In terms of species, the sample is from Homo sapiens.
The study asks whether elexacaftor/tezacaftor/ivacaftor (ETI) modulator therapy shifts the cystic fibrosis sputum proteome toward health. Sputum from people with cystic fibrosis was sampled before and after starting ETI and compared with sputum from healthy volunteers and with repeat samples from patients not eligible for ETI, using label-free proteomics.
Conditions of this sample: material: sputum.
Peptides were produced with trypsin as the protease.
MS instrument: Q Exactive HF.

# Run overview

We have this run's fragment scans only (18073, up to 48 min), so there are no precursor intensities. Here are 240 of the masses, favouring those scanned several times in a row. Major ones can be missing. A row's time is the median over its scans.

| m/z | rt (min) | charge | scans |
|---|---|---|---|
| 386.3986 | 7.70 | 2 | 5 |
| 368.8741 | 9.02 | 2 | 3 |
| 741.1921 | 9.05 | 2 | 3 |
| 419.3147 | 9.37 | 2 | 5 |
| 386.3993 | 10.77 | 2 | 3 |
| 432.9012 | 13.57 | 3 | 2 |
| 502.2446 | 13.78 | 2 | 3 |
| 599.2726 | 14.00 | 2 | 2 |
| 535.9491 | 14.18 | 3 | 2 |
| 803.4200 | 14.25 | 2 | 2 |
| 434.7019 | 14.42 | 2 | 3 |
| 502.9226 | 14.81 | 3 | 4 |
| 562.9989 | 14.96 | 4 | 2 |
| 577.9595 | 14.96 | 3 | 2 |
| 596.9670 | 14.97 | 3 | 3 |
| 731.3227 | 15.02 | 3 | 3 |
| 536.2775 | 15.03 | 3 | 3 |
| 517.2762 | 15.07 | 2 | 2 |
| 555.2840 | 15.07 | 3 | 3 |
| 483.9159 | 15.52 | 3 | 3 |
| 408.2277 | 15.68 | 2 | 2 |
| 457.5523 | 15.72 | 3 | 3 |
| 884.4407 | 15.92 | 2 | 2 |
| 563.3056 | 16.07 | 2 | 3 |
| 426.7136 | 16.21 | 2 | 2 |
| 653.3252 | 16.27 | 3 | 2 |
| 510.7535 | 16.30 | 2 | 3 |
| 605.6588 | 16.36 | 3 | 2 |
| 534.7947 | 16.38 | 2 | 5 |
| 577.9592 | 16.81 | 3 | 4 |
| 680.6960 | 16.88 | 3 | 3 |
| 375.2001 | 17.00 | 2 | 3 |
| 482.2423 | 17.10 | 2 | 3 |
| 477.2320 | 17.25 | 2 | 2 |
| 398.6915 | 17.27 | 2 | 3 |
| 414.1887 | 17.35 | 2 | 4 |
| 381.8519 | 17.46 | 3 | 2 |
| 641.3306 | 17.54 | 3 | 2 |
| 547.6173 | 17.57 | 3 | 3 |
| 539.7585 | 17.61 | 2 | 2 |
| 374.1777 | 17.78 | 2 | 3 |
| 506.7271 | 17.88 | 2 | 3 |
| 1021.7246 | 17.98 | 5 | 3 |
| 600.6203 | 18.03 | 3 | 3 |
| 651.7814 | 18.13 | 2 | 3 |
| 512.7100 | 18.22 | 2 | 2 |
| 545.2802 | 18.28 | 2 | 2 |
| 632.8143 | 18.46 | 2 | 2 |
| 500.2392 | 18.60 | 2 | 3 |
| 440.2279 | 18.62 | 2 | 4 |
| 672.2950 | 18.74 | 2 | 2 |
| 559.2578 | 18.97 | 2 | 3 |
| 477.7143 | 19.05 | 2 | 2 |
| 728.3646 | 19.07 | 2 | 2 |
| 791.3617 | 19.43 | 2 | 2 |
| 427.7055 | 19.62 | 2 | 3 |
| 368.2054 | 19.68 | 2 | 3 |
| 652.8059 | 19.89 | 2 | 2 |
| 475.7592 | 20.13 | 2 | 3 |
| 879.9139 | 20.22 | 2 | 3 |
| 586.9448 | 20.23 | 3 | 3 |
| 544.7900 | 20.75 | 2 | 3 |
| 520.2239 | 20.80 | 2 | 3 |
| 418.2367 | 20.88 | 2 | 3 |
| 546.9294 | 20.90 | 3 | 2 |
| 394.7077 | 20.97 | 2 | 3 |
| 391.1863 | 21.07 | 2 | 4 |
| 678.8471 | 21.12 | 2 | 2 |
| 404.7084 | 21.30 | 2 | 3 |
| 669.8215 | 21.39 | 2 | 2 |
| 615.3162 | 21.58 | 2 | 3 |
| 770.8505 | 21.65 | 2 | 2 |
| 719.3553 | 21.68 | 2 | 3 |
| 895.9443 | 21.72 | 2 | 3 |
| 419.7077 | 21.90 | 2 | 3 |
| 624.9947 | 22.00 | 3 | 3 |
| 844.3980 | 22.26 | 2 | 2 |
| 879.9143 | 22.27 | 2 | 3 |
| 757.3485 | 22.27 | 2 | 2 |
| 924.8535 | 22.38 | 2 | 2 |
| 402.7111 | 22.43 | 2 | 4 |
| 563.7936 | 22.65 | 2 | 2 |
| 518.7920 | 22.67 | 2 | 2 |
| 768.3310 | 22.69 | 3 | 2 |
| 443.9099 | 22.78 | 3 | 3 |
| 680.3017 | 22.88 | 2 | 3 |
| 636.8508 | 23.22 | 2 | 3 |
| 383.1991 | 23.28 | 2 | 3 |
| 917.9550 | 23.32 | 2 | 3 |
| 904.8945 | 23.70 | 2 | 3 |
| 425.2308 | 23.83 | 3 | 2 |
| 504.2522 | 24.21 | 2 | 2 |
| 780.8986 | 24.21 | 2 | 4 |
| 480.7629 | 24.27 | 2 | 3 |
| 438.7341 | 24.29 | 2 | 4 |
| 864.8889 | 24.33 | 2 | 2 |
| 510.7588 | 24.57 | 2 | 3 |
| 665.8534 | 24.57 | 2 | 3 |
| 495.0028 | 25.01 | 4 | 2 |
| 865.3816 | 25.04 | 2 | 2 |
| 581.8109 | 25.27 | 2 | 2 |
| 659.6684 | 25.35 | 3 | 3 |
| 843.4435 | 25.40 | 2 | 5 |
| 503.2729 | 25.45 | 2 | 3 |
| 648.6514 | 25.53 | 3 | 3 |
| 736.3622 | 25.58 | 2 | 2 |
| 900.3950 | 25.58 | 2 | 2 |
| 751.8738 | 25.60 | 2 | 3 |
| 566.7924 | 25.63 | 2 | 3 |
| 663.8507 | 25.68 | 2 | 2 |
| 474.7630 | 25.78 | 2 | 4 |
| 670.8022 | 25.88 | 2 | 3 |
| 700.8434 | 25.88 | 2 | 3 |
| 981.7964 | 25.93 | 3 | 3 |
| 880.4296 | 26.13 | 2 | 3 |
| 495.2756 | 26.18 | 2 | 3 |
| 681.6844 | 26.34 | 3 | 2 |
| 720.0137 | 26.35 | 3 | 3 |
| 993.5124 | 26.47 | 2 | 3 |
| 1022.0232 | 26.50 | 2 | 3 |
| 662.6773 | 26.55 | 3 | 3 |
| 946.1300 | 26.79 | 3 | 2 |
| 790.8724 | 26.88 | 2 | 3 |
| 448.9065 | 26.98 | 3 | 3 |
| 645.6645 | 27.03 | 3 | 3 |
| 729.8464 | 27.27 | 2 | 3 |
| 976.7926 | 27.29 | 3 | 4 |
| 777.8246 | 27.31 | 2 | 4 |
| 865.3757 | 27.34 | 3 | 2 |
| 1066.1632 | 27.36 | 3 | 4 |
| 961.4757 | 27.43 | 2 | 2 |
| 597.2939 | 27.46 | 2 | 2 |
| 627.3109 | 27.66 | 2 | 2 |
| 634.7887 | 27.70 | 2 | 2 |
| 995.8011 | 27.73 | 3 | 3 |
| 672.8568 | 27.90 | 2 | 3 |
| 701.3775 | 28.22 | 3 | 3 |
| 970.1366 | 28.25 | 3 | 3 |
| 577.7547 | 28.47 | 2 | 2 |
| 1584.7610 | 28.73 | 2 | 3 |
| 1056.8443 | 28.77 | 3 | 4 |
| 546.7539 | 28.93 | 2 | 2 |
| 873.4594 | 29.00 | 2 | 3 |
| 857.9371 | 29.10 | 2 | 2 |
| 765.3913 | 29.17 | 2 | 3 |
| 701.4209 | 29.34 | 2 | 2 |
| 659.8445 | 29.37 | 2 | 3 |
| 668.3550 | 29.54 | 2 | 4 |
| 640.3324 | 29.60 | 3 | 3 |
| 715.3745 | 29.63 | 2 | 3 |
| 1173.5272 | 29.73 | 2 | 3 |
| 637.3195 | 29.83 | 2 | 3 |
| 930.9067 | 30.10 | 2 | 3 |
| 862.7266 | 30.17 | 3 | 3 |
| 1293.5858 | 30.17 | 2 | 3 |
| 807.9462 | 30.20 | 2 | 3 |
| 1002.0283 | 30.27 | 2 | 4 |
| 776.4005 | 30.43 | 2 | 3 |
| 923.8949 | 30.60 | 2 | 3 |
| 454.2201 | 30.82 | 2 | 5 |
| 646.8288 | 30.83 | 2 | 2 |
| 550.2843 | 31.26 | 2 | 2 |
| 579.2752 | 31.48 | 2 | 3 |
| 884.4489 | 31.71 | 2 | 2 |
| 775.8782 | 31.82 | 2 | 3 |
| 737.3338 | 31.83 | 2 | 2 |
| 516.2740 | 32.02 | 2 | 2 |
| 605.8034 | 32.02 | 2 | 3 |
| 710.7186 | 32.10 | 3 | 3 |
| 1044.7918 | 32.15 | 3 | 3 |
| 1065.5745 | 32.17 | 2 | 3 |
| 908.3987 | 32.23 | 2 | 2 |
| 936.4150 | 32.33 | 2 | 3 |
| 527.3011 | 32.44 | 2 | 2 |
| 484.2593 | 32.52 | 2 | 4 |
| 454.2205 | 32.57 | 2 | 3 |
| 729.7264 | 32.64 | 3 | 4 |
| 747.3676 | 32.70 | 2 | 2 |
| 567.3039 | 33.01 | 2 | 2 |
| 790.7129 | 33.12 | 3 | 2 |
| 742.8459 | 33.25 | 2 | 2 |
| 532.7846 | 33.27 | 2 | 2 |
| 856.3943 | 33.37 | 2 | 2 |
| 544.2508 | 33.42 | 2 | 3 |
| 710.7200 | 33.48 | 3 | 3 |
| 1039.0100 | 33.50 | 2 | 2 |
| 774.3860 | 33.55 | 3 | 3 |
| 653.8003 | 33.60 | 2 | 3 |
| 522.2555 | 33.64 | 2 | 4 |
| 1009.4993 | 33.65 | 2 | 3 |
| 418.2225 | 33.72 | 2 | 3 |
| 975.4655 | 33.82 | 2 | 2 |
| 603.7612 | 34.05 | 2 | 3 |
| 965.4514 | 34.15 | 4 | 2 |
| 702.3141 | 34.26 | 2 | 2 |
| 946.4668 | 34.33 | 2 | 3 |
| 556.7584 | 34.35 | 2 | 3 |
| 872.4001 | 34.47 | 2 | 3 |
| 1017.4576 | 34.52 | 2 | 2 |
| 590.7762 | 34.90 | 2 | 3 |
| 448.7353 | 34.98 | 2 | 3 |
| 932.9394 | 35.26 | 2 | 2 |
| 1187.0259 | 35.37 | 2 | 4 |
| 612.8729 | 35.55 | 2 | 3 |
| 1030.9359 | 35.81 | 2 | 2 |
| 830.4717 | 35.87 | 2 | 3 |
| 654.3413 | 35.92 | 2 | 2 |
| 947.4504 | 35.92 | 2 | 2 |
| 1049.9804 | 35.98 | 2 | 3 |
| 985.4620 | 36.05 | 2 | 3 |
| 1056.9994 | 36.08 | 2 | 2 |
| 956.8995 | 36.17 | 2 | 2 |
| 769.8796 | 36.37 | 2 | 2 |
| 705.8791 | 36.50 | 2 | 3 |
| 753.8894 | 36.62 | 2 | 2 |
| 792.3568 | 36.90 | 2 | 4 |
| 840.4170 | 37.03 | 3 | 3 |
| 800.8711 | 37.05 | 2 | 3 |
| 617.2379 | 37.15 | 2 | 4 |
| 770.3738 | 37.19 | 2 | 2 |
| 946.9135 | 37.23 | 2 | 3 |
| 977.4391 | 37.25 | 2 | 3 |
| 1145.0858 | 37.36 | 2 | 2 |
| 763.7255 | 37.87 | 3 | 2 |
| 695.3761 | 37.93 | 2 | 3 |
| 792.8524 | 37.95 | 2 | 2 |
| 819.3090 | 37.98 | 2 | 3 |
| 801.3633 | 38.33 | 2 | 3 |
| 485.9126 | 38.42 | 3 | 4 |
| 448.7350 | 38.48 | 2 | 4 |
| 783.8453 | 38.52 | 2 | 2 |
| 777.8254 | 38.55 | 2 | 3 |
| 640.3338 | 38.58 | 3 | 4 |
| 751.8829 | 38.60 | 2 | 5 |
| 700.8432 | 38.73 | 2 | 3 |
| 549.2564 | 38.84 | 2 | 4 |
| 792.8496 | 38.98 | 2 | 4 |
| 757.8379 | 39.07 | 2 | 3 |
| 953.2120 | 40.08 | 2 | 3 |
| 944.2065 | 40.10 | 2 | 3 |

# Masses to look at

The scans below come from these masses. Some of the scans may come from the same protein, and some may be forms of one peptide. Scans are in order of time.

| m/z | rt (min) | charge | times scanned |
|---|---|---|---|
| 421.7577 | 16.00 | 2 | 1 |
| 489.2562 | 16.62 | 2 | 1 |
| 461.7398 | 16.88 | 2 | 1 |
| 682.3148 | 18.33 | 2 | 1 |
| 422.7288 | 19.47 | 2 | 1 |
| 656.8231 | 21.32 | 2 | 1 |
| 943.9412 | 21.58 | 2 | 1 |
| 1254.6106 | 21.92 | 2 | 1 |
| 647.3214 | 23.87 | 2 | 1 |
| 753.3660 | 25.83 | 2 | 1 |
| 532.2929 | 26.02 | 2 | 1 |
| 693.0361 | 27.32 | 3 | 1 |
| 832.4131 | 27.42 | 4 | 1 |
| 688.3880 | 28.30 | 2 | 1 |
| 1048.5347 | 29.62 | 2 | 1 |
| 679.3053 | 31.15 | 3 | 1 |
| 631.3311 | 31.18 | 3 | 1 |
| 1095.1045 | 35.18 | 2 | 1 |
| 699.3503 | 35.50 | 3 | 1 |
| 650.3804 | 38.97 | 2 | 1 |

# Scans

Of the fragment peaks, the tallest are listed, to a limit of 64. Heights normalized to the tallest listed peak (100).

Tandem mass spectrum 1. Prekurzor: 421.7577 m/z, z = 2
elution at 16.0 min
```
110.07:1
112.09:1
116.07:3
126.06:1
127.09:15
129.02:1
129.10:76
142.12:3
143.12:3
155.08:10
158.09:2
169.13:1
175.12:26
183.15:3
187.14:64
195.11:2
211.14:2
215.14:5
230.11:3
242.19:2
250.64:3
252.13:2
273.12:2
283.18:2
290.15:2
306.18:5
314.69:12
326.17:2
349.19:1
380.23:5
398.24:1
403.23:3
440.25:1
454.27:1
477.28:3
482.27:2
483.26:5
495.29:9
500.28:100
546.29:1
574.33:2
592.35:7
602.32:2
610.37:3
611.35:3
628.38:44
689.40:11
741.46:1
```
Marked peaks:
175.12  y1
290.15  y2
403.23  y3
500.28  y4
250.64  y4++
628.38  y5
314.69  y5++
741.46  y6
215.14  b2
158.09  y1-NH3
273.12  y2-NH3
482.27  y4-H2O
483.26  y4-NH3
610.37  y5-H2O
611.35  y5-NH3
306.18  y5-NH3++
187.14  a2
183.15  internal PL-CO
211.14  internal PL
242.19  internal IK
326.17  internal PLD
454.27  internal KPLD
112.09  immonium R-NH3
Best match: TIKPLDR
Probability: 0.99
Protein: Transketolase (TKT, P29401)

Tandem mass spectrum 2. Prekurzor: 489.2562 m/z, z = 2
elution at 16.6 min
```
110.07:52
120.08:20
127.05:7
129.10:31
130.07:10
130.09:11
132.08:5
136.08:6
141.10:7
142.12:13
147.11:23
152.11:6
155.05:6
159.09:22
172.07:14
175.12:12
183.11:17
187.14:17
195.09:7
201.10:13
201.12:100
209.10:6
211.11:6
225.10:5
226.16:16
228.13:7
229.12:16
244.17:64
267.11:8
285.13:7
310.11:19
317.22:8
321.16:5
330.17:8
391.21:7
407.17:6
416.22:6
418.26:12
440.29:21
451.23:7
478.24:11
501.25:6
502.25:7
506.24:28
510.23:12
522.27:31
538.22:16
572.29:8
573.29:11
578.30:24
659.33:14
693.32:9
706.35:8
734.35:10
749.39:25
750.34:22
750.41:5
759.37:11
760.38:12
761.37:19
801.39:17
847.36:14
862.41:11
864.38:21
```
Marked peaks:
147.11  y1
244.17  y2
440.29  y4
749.39  y7
229.12  b2
538.22  b5
734.35  b7
129.10  y1-H2O
130.09  y1-NH3
226.16  y2-H2O
211.11  b2-H2O
201.12  a2
510.23  a5
706.35  a7
310.11  internal DGH
391.21  internal GHPV
407.17  internal DGHP
110.07  immonium H
Best match: DLDGHPVPK
Probability: 0.95
Protein: Transketolase (TKT, P29401)

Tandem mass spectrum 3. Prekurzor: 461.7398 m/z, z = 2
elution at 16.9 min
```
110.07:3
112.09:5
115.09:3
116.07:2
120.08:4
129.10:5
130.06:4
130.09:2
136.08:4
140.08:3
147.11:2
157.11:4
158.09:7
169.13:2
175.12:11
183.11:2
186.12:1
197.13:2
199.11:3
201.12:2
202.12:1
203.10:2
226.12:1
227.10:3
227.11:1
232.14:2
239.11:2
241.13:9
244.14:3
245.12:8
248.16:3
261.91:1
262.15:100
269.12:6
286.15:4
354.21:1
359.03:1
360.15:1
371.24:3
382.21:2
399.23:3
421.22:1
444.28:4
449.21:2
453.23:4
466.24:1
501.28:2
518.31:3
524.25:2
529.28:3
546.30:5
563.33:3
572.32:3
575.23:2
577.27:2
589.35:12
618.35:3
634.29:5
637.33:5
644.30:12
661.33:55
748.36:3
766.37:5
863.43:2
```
Marked peaks:
175.12  y1
262.15  y2
524.25  y4
637.33  y5
766.37  y6
286.15  b2
399.23  b3
546.30  b4
661.33  b5
748.36  b6
157.11  y1-H2O
158.09  y1-NH3
244.14  y2-H2O
245.12  y2-NH3
360.15  y3-NH3
269.12  b2-NH3
382.21  b3-NH3
529.28  b4-NH3
644.30  b5-NH3
371.24  a3
518.31  a4
453.23  precursor-NH3++
112.09  immonium R-NH3
120.08  immonium F
Best match: REIFDSR
Probability: 0.99
Protein: Alpha-enolase (ENO1, P06733)

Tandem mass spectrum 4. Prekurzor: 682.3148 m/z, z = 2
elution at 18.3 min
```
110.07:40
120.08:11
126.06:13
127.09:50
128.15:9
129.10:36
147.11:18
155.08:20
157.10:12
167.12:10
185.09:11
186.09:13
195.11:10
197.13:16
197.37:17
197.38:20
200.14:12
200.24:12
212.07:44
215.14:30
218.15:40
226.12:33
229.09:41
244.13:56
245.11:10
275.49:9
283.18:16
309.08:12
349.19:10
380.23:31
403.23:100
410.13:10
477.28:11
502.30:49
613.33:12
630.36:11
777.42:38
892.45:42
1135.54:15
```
Marked peaks:
147.11  y1
218.15  y2
403.23  y4
502.30  y5
630.36  y6
777.42  y7
892.45  y8
1135.54  y10
229.09  b2
129.10  y1-H2O
200.14  y2-H2O
613.33  y6-NH3
212.07  b2-NH3
157.10  internal VG
186.09  internal GQ
120.08  immonium F
Best match: NNNEDFQVGQAK
Probability: 0.99
Protein: Transketolase (TKT, P29401)

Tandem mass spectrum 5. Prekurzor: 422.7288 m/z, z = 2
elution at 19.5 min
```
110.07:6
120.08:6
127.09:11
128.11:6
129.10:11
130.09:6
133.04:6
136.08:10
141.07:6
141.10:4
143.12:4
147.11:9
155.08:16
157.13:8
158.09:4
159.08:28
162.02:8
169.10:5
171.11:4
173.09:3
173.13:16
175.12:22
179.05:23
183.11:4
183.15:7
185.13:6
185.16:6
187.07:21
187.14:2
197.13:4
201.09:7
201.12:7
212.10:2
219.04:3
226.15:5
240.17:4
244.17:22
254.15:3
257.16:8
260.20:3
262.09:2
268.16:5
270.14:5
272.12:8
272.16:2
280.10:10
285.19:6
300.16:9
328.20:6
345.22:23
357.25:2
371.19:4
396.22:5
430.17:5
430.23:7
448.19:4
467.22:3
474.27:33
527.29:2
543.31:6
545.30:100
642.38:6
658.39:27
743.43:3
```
Marked peaks:
175.12  y1
345.22  y3
474.27  y4
545.30  y5
658.39  y6
187.07  b2
300.16  b3
371.19  b4
158.09  y1-NH3
257.16  y2-NH3
328.20  y3-NH3
159.08  a2
272.16  a3
143.12  internal AV-CO
157.13  internal AI-CO
171.11  internal AV
173.09  internal AQ[+0.9840]-CO
185.13  internal AI
201.09  internal AQ[+0.9840]
272.12  internal AQ[+0.9840]A
Best match: DAIAQ[+0.9840]AVR
Probability: 0.99
Protein: Transketolase (TKT, P29401)

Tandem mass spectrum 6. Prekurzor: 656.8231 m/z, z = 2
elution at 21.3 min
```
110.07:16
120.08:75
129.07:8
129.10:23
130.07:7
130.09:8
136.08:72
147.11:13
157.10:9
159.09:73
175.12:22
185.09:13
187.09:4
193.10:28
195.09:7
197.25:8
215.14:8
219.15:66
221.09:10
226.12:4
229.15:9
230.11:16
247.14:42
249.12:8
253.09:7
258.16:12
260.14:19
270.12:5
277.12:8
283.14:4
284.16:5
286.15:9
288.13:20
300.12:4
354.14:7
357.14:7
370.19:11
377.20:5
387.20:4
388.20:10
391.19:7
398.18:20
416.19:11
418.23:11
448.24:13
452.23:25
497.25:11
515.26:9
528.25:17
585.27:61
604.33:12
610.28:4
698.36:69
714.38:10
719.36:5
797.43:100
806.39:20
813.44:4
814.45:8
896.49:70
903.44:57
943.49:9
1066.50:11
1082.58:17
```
Marked peaks:
147.11  y1
377.20  y3
448.24  y4
604.33  y6
719.36  y7
806.39  y8
903.44  y9
452.23  y9++
1066.50  y10
247.14  b2
129.10  y1-H2O
130.09  y1-NH3
219.15  a2
300.12  internal PSD
357.14  internal PSDG
120.08  immonium F
136.08  immonium Y
Best match: VFYPSDGVATEK
Probability: 0.99
Protein: Transketolase (TKT, P29401)

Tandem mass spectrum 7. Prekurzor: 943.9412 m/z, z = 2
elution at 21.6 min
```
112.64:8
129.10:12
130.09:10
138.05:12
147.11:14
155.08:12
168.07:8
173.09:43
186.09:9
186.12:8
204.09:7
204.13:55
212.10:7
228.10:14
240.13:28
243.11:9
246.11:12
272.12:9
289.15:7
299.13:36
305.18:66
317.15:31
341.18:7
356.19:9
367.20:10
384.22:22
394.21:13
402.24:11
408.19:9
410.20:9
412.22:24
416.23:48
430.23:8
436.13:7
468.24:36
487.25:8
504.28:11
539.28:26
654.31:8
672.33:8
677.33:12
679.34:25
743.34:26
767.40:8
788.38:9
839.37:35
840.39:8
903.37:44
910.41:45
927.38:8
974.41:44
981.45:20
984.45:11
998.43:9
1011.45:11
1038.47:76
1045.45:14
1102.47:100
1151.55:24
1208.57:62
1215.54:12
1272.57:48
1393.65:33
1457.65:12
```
Marked peaks:
147.11  y1
204.13  y2
305.18  y3
468.24  y4
539.28  y5
743.34  y7
903.37  y8
974.41  y9
1045.45  y10
1102.47  y11
1215.54  y12
1272.57  y13
1457.65  y15
173.09  b2
317.15  b4
430.23  b5
487.25  b6
672.33  b8
129.10  y1-H2O
130.09  y1-NH3
186.12  y2-H2O
679.34  y7-CH4SO
839.37  y8-CH4SO
910.41  y9-CH4SO
981.45  y10-CH4SO
1038.47  y11-CH4SO
1151.55  y12-CH4SO
1208.57  y13-CH4SO
1393.65  y15-CH4SO
155.08  b2-H2O
212.10  b3-H2O
299.13  b4-H2O
412.22  b5-H2O
654.31  b8-H2O
767.40  b9-H2O
289.15  a4
402.24  a5
186.09  internal GQ
228.10  internal TGS-H2O
243.11  internal GQG
246.11  internal TGS
356.19  internal LGQG
436.13  internal AC[+57.0215]GM[+15.9949]
Best match: ATGSLGQGLGAAC[+57.0215]GM[+15.9949]AYTGK
Probability: 0.99
Protein: Transketolase (TKT, P29401)

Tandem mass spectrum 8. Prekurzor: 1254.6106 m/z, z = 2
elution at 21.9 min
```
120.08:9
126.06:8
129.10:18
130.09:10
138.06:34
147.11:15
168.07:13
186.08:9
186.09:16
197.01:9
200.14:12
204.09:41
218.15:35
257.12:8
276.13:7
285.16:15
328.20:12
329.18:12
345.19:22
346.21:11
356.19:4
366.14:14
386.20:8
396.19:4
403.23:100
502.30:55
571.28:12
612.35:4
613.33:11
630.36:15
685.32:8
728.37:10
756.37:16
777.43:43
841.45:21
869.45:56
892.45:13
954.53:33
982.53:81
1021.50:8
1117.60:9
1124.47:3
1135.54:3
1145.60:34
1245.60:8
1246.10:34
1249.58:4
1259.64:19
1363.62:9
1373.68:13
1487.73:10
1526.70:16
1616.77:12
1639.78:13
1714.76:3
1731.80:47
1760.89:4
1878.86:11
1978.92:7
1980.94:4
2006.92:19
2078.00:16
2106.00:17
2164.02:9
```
Against scan 4, the neutral mass is about 1144.59 Da heavier. The peaks in common include that scan's y1, y2, y4, y5, y6, y7, y8 and y10. Moved by the same mass: scan 4's b2 to 1373.68 (b12 here).
Marked peaks:
147.11  y1
218.15  y2
346.21  y3
403.23  y4
502.30  y5
630.36  y6
777.43  y7
892.45  y8
1021.50  y9
1135.54  y10
1249.58  y11
1363.62  y12
1526.70  y13
1639.78  y14
2164.02  y19
345.19  b3
571.28  b5
685.32  b6
756.37  b7
869.45  b8
982.53  b9
1145.60  b10
1259.64  b11
1373.68  b12
1487.73  b13
1616.77  b14
1731.80  b15
1878.86  b16
2006.92  b17
2106.00  b18
129.10  y1-H2O
130.09  y1-NH3
200.14  y2-H2O
328.20  y3-H2O
329.18  y3-NH3
386.20  y4-NH3
613.33  y6-NH3
1714.76  b15-NH3
728.37  a7
841.45  a8
954.53  a9
1117.60  a10
1978.92  a17
2078.00  a18
1245.60  precursor-H2O++
1246.10  precursor-NH3++
186.09  internal NA
257.12  internal GQA
276.13  internal FQ
285.16  internal QVG
356.19  internal VGQA
120.08  immonium F
Best match: TSRPENAIIYNNNEDFQVGQAK
Probability: 0.99
Protein: Transketolase (TKT, P29401)

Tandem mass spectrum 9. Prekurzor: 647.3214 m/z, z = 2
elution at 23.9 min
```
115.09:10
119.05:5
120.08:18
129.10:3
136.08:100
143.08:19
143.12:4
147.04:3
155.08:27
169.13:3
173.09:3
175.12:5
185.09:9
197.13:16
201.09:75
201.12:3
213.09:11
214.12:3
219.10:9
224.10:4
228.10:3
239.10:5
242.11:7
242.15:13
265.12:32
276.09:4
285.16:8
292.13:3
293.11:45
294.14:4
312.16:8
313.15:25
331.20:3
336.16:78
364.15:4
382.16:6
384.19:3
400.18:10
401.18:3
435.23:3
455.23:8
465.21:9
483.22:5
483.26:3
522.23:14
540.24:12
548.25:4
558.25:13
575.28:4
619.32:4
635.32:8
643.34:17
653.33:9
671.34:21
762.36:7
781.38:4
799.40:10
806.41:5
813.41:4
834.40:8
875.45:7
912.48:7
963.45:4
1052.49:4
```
Marked peaks:
219.10  y2
382.16  y3
1052.49  y11
143.08  b2
242.15  b3
483.26  b6
799.40  b10
912.48  b11
201.09  y2-H2O
364.15  y3-H2O
781.38  b10-H2O
115.09  a2
224.10  internal PSG-H2O
242.11  internal PSG
313.15  internal PSGA
400.18  internal PSGAS
435.23  internal TGIY
136.08  immonium Y
Best match: AAVPSGASTGIYEA
Probability: 0.99
Protein: Alpha-enolase (ENO1, P06733) (or a close relative)

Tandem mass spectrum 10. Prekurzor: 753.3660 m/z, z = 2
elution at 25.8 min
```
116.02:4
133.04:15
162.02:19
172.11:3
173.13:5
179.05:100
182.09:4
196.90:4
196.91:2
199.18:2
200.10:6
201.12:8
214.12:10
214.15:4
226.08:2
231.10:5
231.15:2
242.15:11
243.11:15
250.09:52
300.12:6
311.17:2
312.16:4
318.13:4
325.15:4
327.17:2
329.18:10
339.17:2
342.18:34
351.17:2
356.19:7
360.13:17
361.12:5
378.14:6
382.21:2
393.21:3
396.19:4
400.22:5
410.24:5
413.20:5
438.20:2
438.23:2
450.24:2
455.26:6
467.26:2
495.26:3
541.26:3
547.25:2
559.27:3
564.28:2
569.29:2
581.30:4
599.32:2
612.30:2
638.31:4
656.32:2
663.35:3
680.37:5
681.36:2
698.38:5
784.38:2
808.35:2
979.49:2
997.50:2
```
Marked peaks:
179.05  y1
250.09  y2
378.14  y3
808.35  y7
214.12  b2
342.18  b3
455.26  b4
599.32  b6
698.38  b7
360.13  y3-H2O
361.12  y3-NH3
325.15  b3-NH3
438.23  b4-NH3
495.26  b5-NH3
581.30  b6-H2O
680.37  b7-H2O
681.36  b7-NH3
997.50  b10-H2O
172.11  internal QA-CO
173.13  internal VT-CO
200.10  internal QA
201.12  internal VT
214.15  internal QI-CO
231.10  internal TE
242.15  internal QI
243.11  internal NQ
300.12  internal TES-H2O
311.17  internal SIQ-H2O
318.13  internal TES
329.18  internal SIQ
356.19  internal NQI
400.22  internal SIQA
133.04  immonium C(cam)
Best match: VNQIGSVTESIQAC[+57.0215]
Probability: 0.50
Other contenders: VNQIGSVTESLQAC[+57.0215] - 0.50
These differ only by I and L, which have the same mass.
Protein: Alpha-enolase (ENO1, P06733) (or a close relative)

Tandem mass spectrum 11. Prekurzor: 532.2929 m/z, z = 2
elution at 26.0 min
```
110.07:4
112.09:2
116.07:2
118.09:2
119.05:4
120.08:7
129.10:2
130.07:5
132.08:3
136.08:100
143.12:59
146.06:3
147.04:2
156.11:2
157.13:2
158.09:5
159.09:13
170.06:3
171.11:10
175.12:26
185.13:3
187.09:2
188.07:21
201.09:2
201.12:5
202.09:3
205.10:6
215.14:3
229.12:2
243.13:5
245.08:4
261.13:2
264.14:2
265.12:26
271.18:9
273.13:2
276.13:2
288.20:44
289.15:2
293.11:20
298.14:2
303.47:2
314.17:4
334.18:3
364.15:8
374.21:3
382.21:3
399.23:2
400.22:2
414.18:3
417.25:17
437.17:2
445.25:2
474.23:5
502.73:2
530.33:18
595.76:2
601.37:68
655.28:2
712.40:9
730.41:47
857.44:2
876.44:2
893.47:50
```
Marked peaks:
175.12  y1
288.20  y2
417.25  y3
530.33  y4
601.37  y5
730.41  y6
893.47  y7
171.11  b2
334.18  b3
158.09  y1-NH3
271.18  y2-NH3
399.23  y3-H2O
400.22  y3-NH3
712.40  y6-H2O
876.44  y7-NH3
143.12  a2
157.13  internal AL-CO
185.13  internal AL
201.09  internal EA
215.14  internal LE-CO
243.13  internal LE
265.12  internal YE-CO
293.11  internal YE
314.17  internal EAL
364.15  internal YEA
112.09  immonium R-NH3
136.08  immonium Y
Best match: GIYEALELR
Probability: 0.99
Protein: Alpha-enolase (ENO1, P06733) (or a close relative)

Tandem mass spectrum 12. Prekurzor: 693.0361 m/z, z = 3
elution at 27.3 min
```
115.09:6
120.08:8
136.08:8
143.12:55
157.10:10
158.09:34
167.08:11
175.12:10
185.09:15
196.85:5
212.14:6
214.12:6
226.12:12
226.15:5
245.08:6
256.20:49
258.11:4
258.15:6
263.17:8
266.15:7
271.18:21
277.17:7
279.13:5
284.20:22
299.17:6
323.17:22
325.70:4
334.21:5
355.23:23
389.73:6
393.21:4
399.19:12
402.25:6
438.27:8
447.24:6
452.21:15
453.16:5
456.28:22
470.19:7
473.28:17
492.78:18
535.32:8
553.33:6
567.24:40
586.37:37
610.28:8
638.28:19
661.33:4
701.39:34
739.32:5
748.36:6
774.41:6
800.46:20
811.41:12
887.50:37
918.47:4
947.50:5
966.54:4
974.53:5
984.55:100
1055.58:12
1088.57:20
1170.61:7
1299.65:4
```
Marked peaks:
175.12  y1
402.25  y3
473.28  y4
586.37  y5
701.39  y6
800.46  y7
887.50  y8
984.55  y9
492.78  y9++
1055.58  y10
1170.61  y11
1299.65  y12
811.41  y15++
284.20  b2
355.23  b3
456.28  b4
553.33  b5
158.09  y1-NH3
271.18  y2-NH3
966.54  y9-H2O
438.27  b4-H2O
535.32  b5-H2O
143.12  a1
256.20  a2
157.10  internal PS-CO
167.08  internal PS-H2O
185.09  internal PS
226.12  internal PQ
245.08  internal ED
258.11  internal QE
299.17  internal IAN
323.17  internal PPQ
399.19  internal PSVD
452.21  internal PPQE
470.19  internal PQED
567.24  internal PPQED
638.28  internal PPQEDA
Best match: [+57.0215]-ILATPPQEDAPSVDIANIR
Probability: 0.70
Other contenders: another sequence or form - 0.30
Protein: Transketolase (TKT, P29401), if the peptide is right

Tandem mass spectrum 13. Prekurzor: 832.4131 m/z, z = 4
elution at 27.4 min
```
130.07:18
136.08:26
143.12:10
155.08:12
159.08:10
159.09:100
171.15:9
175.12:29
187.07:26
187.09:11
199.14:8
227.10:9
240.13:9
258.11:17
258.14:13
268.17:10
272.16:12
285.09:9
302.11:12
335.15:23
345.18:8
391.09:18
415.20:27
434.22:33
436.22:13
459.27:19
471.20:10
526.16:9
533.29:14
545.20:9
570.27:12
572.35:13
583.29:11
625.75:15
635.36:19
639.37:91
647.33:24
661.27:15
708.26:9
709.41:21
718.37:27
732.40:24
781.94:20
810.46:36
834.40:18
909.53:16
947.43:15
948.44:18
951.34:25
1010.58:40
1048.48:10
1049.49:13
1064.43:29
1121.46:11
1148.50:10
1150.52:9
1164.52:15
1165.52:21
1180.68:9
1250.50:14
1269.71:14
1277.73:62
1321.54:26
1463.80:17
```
Marked peaks:
175.12  y1
459.27  y4
572.35  y5
709.41  y6
810.46  y7
909.53  y8
1010.58  y9
1180.68  y11
1277.73  y12
639.37  y12++
1463.80  y14
732.40  y14++
781.94  y15++
545.20  b4
708.26  b5
951.34  b8
1064.43  b9
1121.46  b10
1250.50  b11
625.75  b11++
1321.54  b12
661.27  b12++
155.08  internal PG
159.08  internal SA
171.15  internal VV-CO
187.07  internal EG
199.14  internal VV
227.10  internal EP
240.13  internal AVS-H2O
258.11  internal GEA
258.14  internal AVS
268.17  internal PGI
272.16  internal GIT
345.18  internal AVSS
136.08  immonium Y
Best match: EDHYYEGGIGEAVSSAVVGEPGITVTHLAVNR
Probability: 0.99
Protein: Transketolase (TKT, P29401)

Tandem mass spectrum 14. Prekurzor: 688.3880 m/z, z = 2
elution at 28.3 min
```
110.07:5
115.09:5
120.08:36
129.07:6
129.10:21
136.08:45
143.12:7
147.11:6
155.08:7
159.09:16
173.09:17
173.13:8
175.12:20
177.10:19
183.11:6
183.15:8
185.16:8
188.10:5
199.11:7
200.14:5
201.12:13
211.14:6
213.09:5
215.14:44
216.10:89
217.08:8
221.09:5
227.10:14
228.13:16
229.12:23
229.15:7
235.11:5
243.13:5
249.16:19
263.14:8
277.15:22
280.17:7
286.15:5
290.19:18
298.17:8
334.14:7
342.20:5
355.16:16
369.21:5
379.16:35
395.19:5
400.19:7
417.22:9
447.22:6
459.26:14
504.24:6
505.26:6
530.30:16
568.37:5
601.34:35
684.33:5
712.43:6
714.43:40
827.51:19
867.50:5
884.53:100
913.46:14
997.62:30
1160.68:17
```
Marked peaks:
175.12  y1
417.22  y3
530.30  y4
601.34  y5
714.43  y6
827.51  y7
884.53  y8
997.62  y9
1160.68  y10
216.10  b2
379.16  b3
286.15  y2-NH3
400.19  y3-NH3
867.50  y8-NH3
188.10  a2
200.14  internal IN-CO
228.13  internal IN
249.16  internal YL-CO
277.15  internal YL
136.08  immonium Y
Best match: TNYLGLLAINQR
Probability: 0.99
Protein: Eosinophil peroxidase (EPX, P11678)

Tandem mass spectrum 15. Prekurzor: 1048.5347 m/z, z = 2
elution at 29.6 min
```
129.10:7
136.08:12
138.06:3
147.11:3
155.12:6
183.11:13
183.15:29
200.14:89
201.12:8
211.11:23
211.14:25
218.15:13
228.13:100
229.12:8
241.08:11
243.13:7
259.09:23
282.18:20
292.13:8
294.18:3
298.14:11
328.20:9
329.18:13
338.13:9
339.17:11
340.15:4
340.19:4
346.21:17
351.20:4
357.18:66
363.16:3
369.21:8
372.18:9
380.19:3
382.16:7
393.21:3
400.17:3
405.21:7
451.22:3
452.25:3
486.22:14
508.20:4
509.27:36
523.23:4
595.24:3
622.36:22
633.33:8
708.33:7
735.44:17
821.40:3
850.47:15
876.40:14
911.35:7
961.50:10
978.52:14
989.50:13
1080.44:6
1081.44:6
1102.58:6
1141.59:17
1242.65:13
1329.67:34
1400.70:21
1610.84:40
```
Marked peaks:
147.11  y1
218.15  y2
346.21  y3
509.27  y4
622.36  y5
735.44  y6
850.47  y7
978.52  y8
1141.59  y9
1242.65  y10
1329.67  y11
1400.70  y12
1610.84  y14
228.13  b2
357.18  b3
486.22  b4
129.10  y1-H2O
201.12  y2-NH3
328.20  y3-H2O
961.50  y8-NH3
211.11  b2-NH3
339.17  b3-H2O
340.15  b3-NH3
200.14  a2
329.18  a3
183.15  internal PL-CO
211.14  internal PL
229.12  internal DI
241.08  internal EE-H2O
243.13  internal LE
259.09  internal EE
282.18  internal PLA
292.13  internal YQ
340.19  internal EPL
363.16  internal YQA
369.21  internal PLAS
372.18  internal LEE
405.21  internal LYQ
508.20  internal TYQD
633.33  internal PLASTY
136.08  immonium Y
Best match: NLEEPLASTYQDILYQAK
Probability: 0.99
Protein: Ras GTPase-activating-like protein IQGAP1 (IQGAP1, P46940)

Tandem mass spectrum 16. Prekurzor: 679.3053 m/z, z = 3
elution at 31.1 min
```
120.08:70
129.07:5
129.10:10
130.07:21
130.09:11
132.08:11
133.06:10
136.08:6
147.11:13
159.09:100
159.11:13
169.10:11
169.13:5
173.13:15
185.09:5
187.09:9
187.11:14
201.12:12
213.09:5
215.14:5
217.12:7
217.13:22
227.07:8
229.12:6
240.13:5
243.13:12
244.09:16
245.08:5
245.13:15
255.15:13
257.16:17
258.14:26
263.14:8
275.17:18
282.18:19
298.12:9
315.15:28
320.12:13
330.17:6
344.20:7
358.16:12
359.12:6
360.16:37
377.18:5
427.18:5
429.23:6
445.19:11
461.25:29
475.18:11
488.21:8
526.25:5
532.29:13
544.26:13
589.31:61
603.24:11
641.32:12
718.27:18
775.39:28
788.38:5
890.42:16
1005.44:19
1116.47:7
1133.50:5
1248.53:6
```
Marked peaks:
147.11  y1
275.17  y2
461.25  y3
532.29  y4
589.31  y5
775.39  y6
890.42  y7
1005.44  y8
1133.50  y9
1248.53  y10
187.11  b2
429.23  b4
544.26  b5
641.32  b6
788.38  b7
129.10  y1-H2O
130.09  y1-NH3
257.16  y2-H2O
258.14  y2-NH3
1116.47  y9-NH3
169.10  b2-H2O
282.18  b3-H2O
526.25  b5-H2O
159.11  a2
129.07  internal GA
173.13  internal SI-CO
185.09  internal DP-CO
201.12  internal SI
213.09  internal DP
215.14  internal IE-CO
217.13  internal PF-CO
227.07  internal ED-H2O
243.13  internal IE
244.09  internal DQ
245.08  internal ED
245.13  internal PF
315.15  internal WQ
330.17  internal SIE
358.16  internal IED
359.12  internal DQD
360.16  internal DPF
445.19  internal SIED
475.18  internal DPFD
488.21  internal PFDQ
603.24  internal PFDQD
718.27  internal PFDQDD
120.08  immonium F
159.09  immonium W
Best match: VSIEDPFDQDDWGAWQK
Probability: 0.99
Protein: Alpha-enolase (ENO1, P06733)

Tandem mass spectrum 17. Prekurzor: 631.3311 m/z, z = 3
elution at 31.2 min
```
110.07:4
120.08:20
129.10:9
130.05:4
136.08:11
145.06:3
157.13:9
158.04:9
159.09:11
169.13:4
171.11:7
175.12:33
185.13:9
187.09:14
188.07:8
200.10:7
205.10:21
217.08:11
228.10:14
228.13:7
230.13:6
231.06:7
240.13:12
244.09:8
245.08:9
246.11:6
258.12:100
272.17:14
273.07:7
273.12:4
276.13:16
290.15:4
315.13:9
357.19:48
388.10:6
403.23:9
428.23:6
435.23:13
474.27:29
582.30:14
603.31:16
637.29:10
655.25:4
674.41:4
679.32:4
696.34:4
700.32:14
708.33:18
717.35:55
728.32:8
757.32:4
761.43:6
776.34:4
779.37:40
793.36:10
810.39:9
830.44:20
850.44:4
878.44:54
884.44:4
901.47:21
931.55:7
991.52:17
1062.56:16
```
Marked peaks:
175.12  y1
290.15  y2
403.23  y3
474.27  y4
603.31  y5
717.35  y6
830.44  y7
901.47  y8
245.08  b2
637.29  b6
708.33  b7
779.37  b8
878.44  b9
991.52  b10
1062.56  b11
273.12  y2-NH3
700.32  y6-NH3
884.44  y8-NH3
850.44  b17-H2O++
217.08  a2
157.13  internal AL-CO
171.11  internal AV
185.13  internal AL
228.13  internal IN
244.09  internal NE
315.13  internal NEA
110.07  immonium H
Best match: DEAALHAAVIAINEAIDR
Probability: 0.99
Protein: Ras GTPase-activating-like protein IQGAP1 (IQGAP1, P46940)

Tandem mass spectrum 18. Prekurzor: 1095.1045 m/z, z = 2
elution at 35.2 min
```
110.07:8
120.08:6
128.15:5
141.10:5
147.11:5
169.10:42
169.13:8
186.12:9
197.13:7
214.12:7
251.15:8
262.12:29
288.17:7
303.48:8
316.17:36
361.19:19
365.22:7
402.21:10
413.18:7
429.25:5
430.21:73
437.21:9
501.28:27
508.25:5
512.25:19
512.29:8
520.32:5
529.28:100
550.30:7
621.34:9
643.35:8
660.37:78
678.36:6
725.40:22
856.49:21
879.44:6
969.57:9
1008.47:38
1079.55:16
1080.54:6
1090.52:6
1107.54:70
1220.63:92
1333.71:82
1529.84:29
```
Marked peaks:
660.37  y6
856.49  y8
969.57  y9
251.15  b2
437.21  b4
550.30  b5
621.34  b6
678.36  b7
879.44  b9
1008.47  b10
1107.54  b11
1220.63  b12
1333.71  b13
1529.84  b15
643.35  y6-NH3
1090.52  b11-NH3
1079.55  a11
141.10  internal PA-CO
169.10  internal PA
169.13  internal PV-CO
186.12  internal NV-CO
197.13  internal PV
214.12  internal NV
262.12  internal FN
316.17  internal PAF
361.19  internal FNV
365.22  internal PVPA
430.21  internal PAFN
512.29  internal PVPAF
529.28  internal PAFNV
110.07  immonium H
120.08  immonium F
Best match: HIADLAGNSEVILPVPAFNVI
Probability: 0.99
Protein: Alpha-enolase (ENO1, P06733)

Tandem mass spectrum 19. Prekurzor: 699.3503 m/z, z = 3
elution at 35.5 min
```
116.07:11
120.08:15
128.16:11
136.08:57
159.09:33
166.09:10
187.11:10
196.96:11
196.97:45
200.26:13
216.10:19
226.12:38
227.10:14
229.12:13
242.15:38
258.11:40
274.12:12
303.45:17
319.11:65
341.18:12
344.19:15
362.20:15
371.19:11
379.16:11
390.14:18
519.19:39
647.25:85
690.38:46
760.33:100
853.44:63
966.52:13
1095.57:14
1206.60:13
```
Marked peaks:
362.20  y3
690.38  y6
853.44  y7
966.52  y8
1095.57  y9
319.11  b2
390.14  b3
519.19  b4
647.25  b5
760.33  b6
344.19  y3-H2O
1206.60  y10-NH3
216.10  internal SQ
242.15  internal QI
258.11  internal EQ
371.19  internal EQI
379.16  internal YSQ
136.08  immonium Y
Best match: [+57.0215]-NM[+15.9949]AEQIIQEIYSQIQSK
Probability: 0.90
Protein: Transketolase (TKT, P29401)

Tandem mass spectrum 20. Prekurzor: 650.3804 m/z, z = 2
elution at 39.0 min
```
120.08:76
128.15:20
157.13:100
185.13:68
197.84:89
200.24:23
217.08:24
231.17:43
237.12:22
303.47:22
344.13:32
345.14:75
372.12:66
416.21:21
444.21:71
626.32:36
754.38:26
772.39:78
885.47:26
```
Marked peaks:
231.17  y2
217.08  b2
345.14  b3
444.21  b4
772.39  b7
885.47  b8
754.38  b7-H2O
416.21  a4
Best match: TDQVIQSLIALV
Probability: 0.99
Protein: Ubiquitin-conjugating enzyme E2 L3 (UBE2L3, P68036) (or a close relative)

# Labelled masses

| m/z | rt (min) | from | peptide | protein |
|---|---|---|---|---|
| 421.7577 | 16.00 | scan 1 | TIKPLDR | TKT |
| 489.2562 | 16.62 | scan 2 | DLDGHPVPK | TKT |
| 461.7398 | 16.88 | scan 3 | REIFDSR | ENO1 |
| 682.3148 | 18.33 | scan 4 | NNNEDFQVGQAK | TKT |
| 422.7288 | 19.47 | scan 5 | DAIAQ[+0.9840]AVR | TKT |
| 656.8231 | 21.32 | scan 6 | VFYPSDGVATEK | TKT |
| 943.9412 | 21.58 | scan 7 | ATGSLGQGLGAAC[+57.0215]GM[+15.9949]AYTGK | TKT |
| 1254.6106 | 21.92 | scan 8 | TSRPENAIIYNNNEDFQVGQAK | TKT |
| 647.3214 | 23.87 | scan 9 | AAVPSGASTGIYEA | ENO1 (or a close relative) |
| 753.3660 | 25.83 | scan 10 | VNQIGSVTESIQAC[+57.0215] (I or L uncertain) | ENO1 (or a close relative) |
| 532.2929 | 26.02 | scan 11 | GIYEALELR | ENO1 (or a close relative) |
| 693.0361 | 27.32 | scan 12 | [+57.0215]-ILATPPQEDAPSVDIANIR (uncertain) | TKT, if the peptide is right |
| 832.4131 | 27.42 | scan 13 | EDHYYEGGIGEAVSSAVVGEPGITVTHLAVNR | TKT |
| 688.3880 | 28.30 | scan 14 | TNYLGLLAINQR | EPX |
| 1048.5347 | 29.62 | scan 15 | NLEEPLASTYQDILYQAK | IQGAP1 |
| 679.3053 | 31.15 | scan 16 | VSIEDPFDQDDWGAWQK | ENO1 |
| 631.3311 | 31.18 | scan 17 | DEAALHAAVIAINEAIDR | IQGAP1 |
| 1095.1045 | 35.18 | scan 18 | HIADLAGNSEVILPVPAFNVI | ENO1 |
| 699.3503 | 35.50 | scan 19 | [+57.0215]-NM[+15.9949]AEQIIQEIYSQIQSK | TKT |
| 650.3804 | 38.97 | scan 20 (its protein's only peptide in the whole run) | TDQVIQSLIALV | UBE2L3 (or a close relative) (rests on one peptide) |

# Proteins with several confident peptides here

- Scans 1, 2, 4, 5, 6, 7, 8, 13 and 19: 9 peptides of Transketolase (TKT, P29401). These scans cover residues 106-114, 121-140, 265-281, 445-456, 472-493, 536-542, 560-591 and 610-617 of its 623 residues. Scan 12 may belong here too.
- Scans 3, 9, 10, 11, 16 and 18: 6 peptides of Alpha-enolase (ENO1, P06733). These scans cover residues 9-15, 33-50, 133-153, 290-306 and 344-357 of its 434 residues. 3 of the peptides could also come from a close relative.
- Scans 15 and 17: 2 peptides of Ras GTPase-activating-like protein IQGAP1 (IQGAP1, P46940). These scans cover residues 213-230 and 249-266 of its 1657 residues.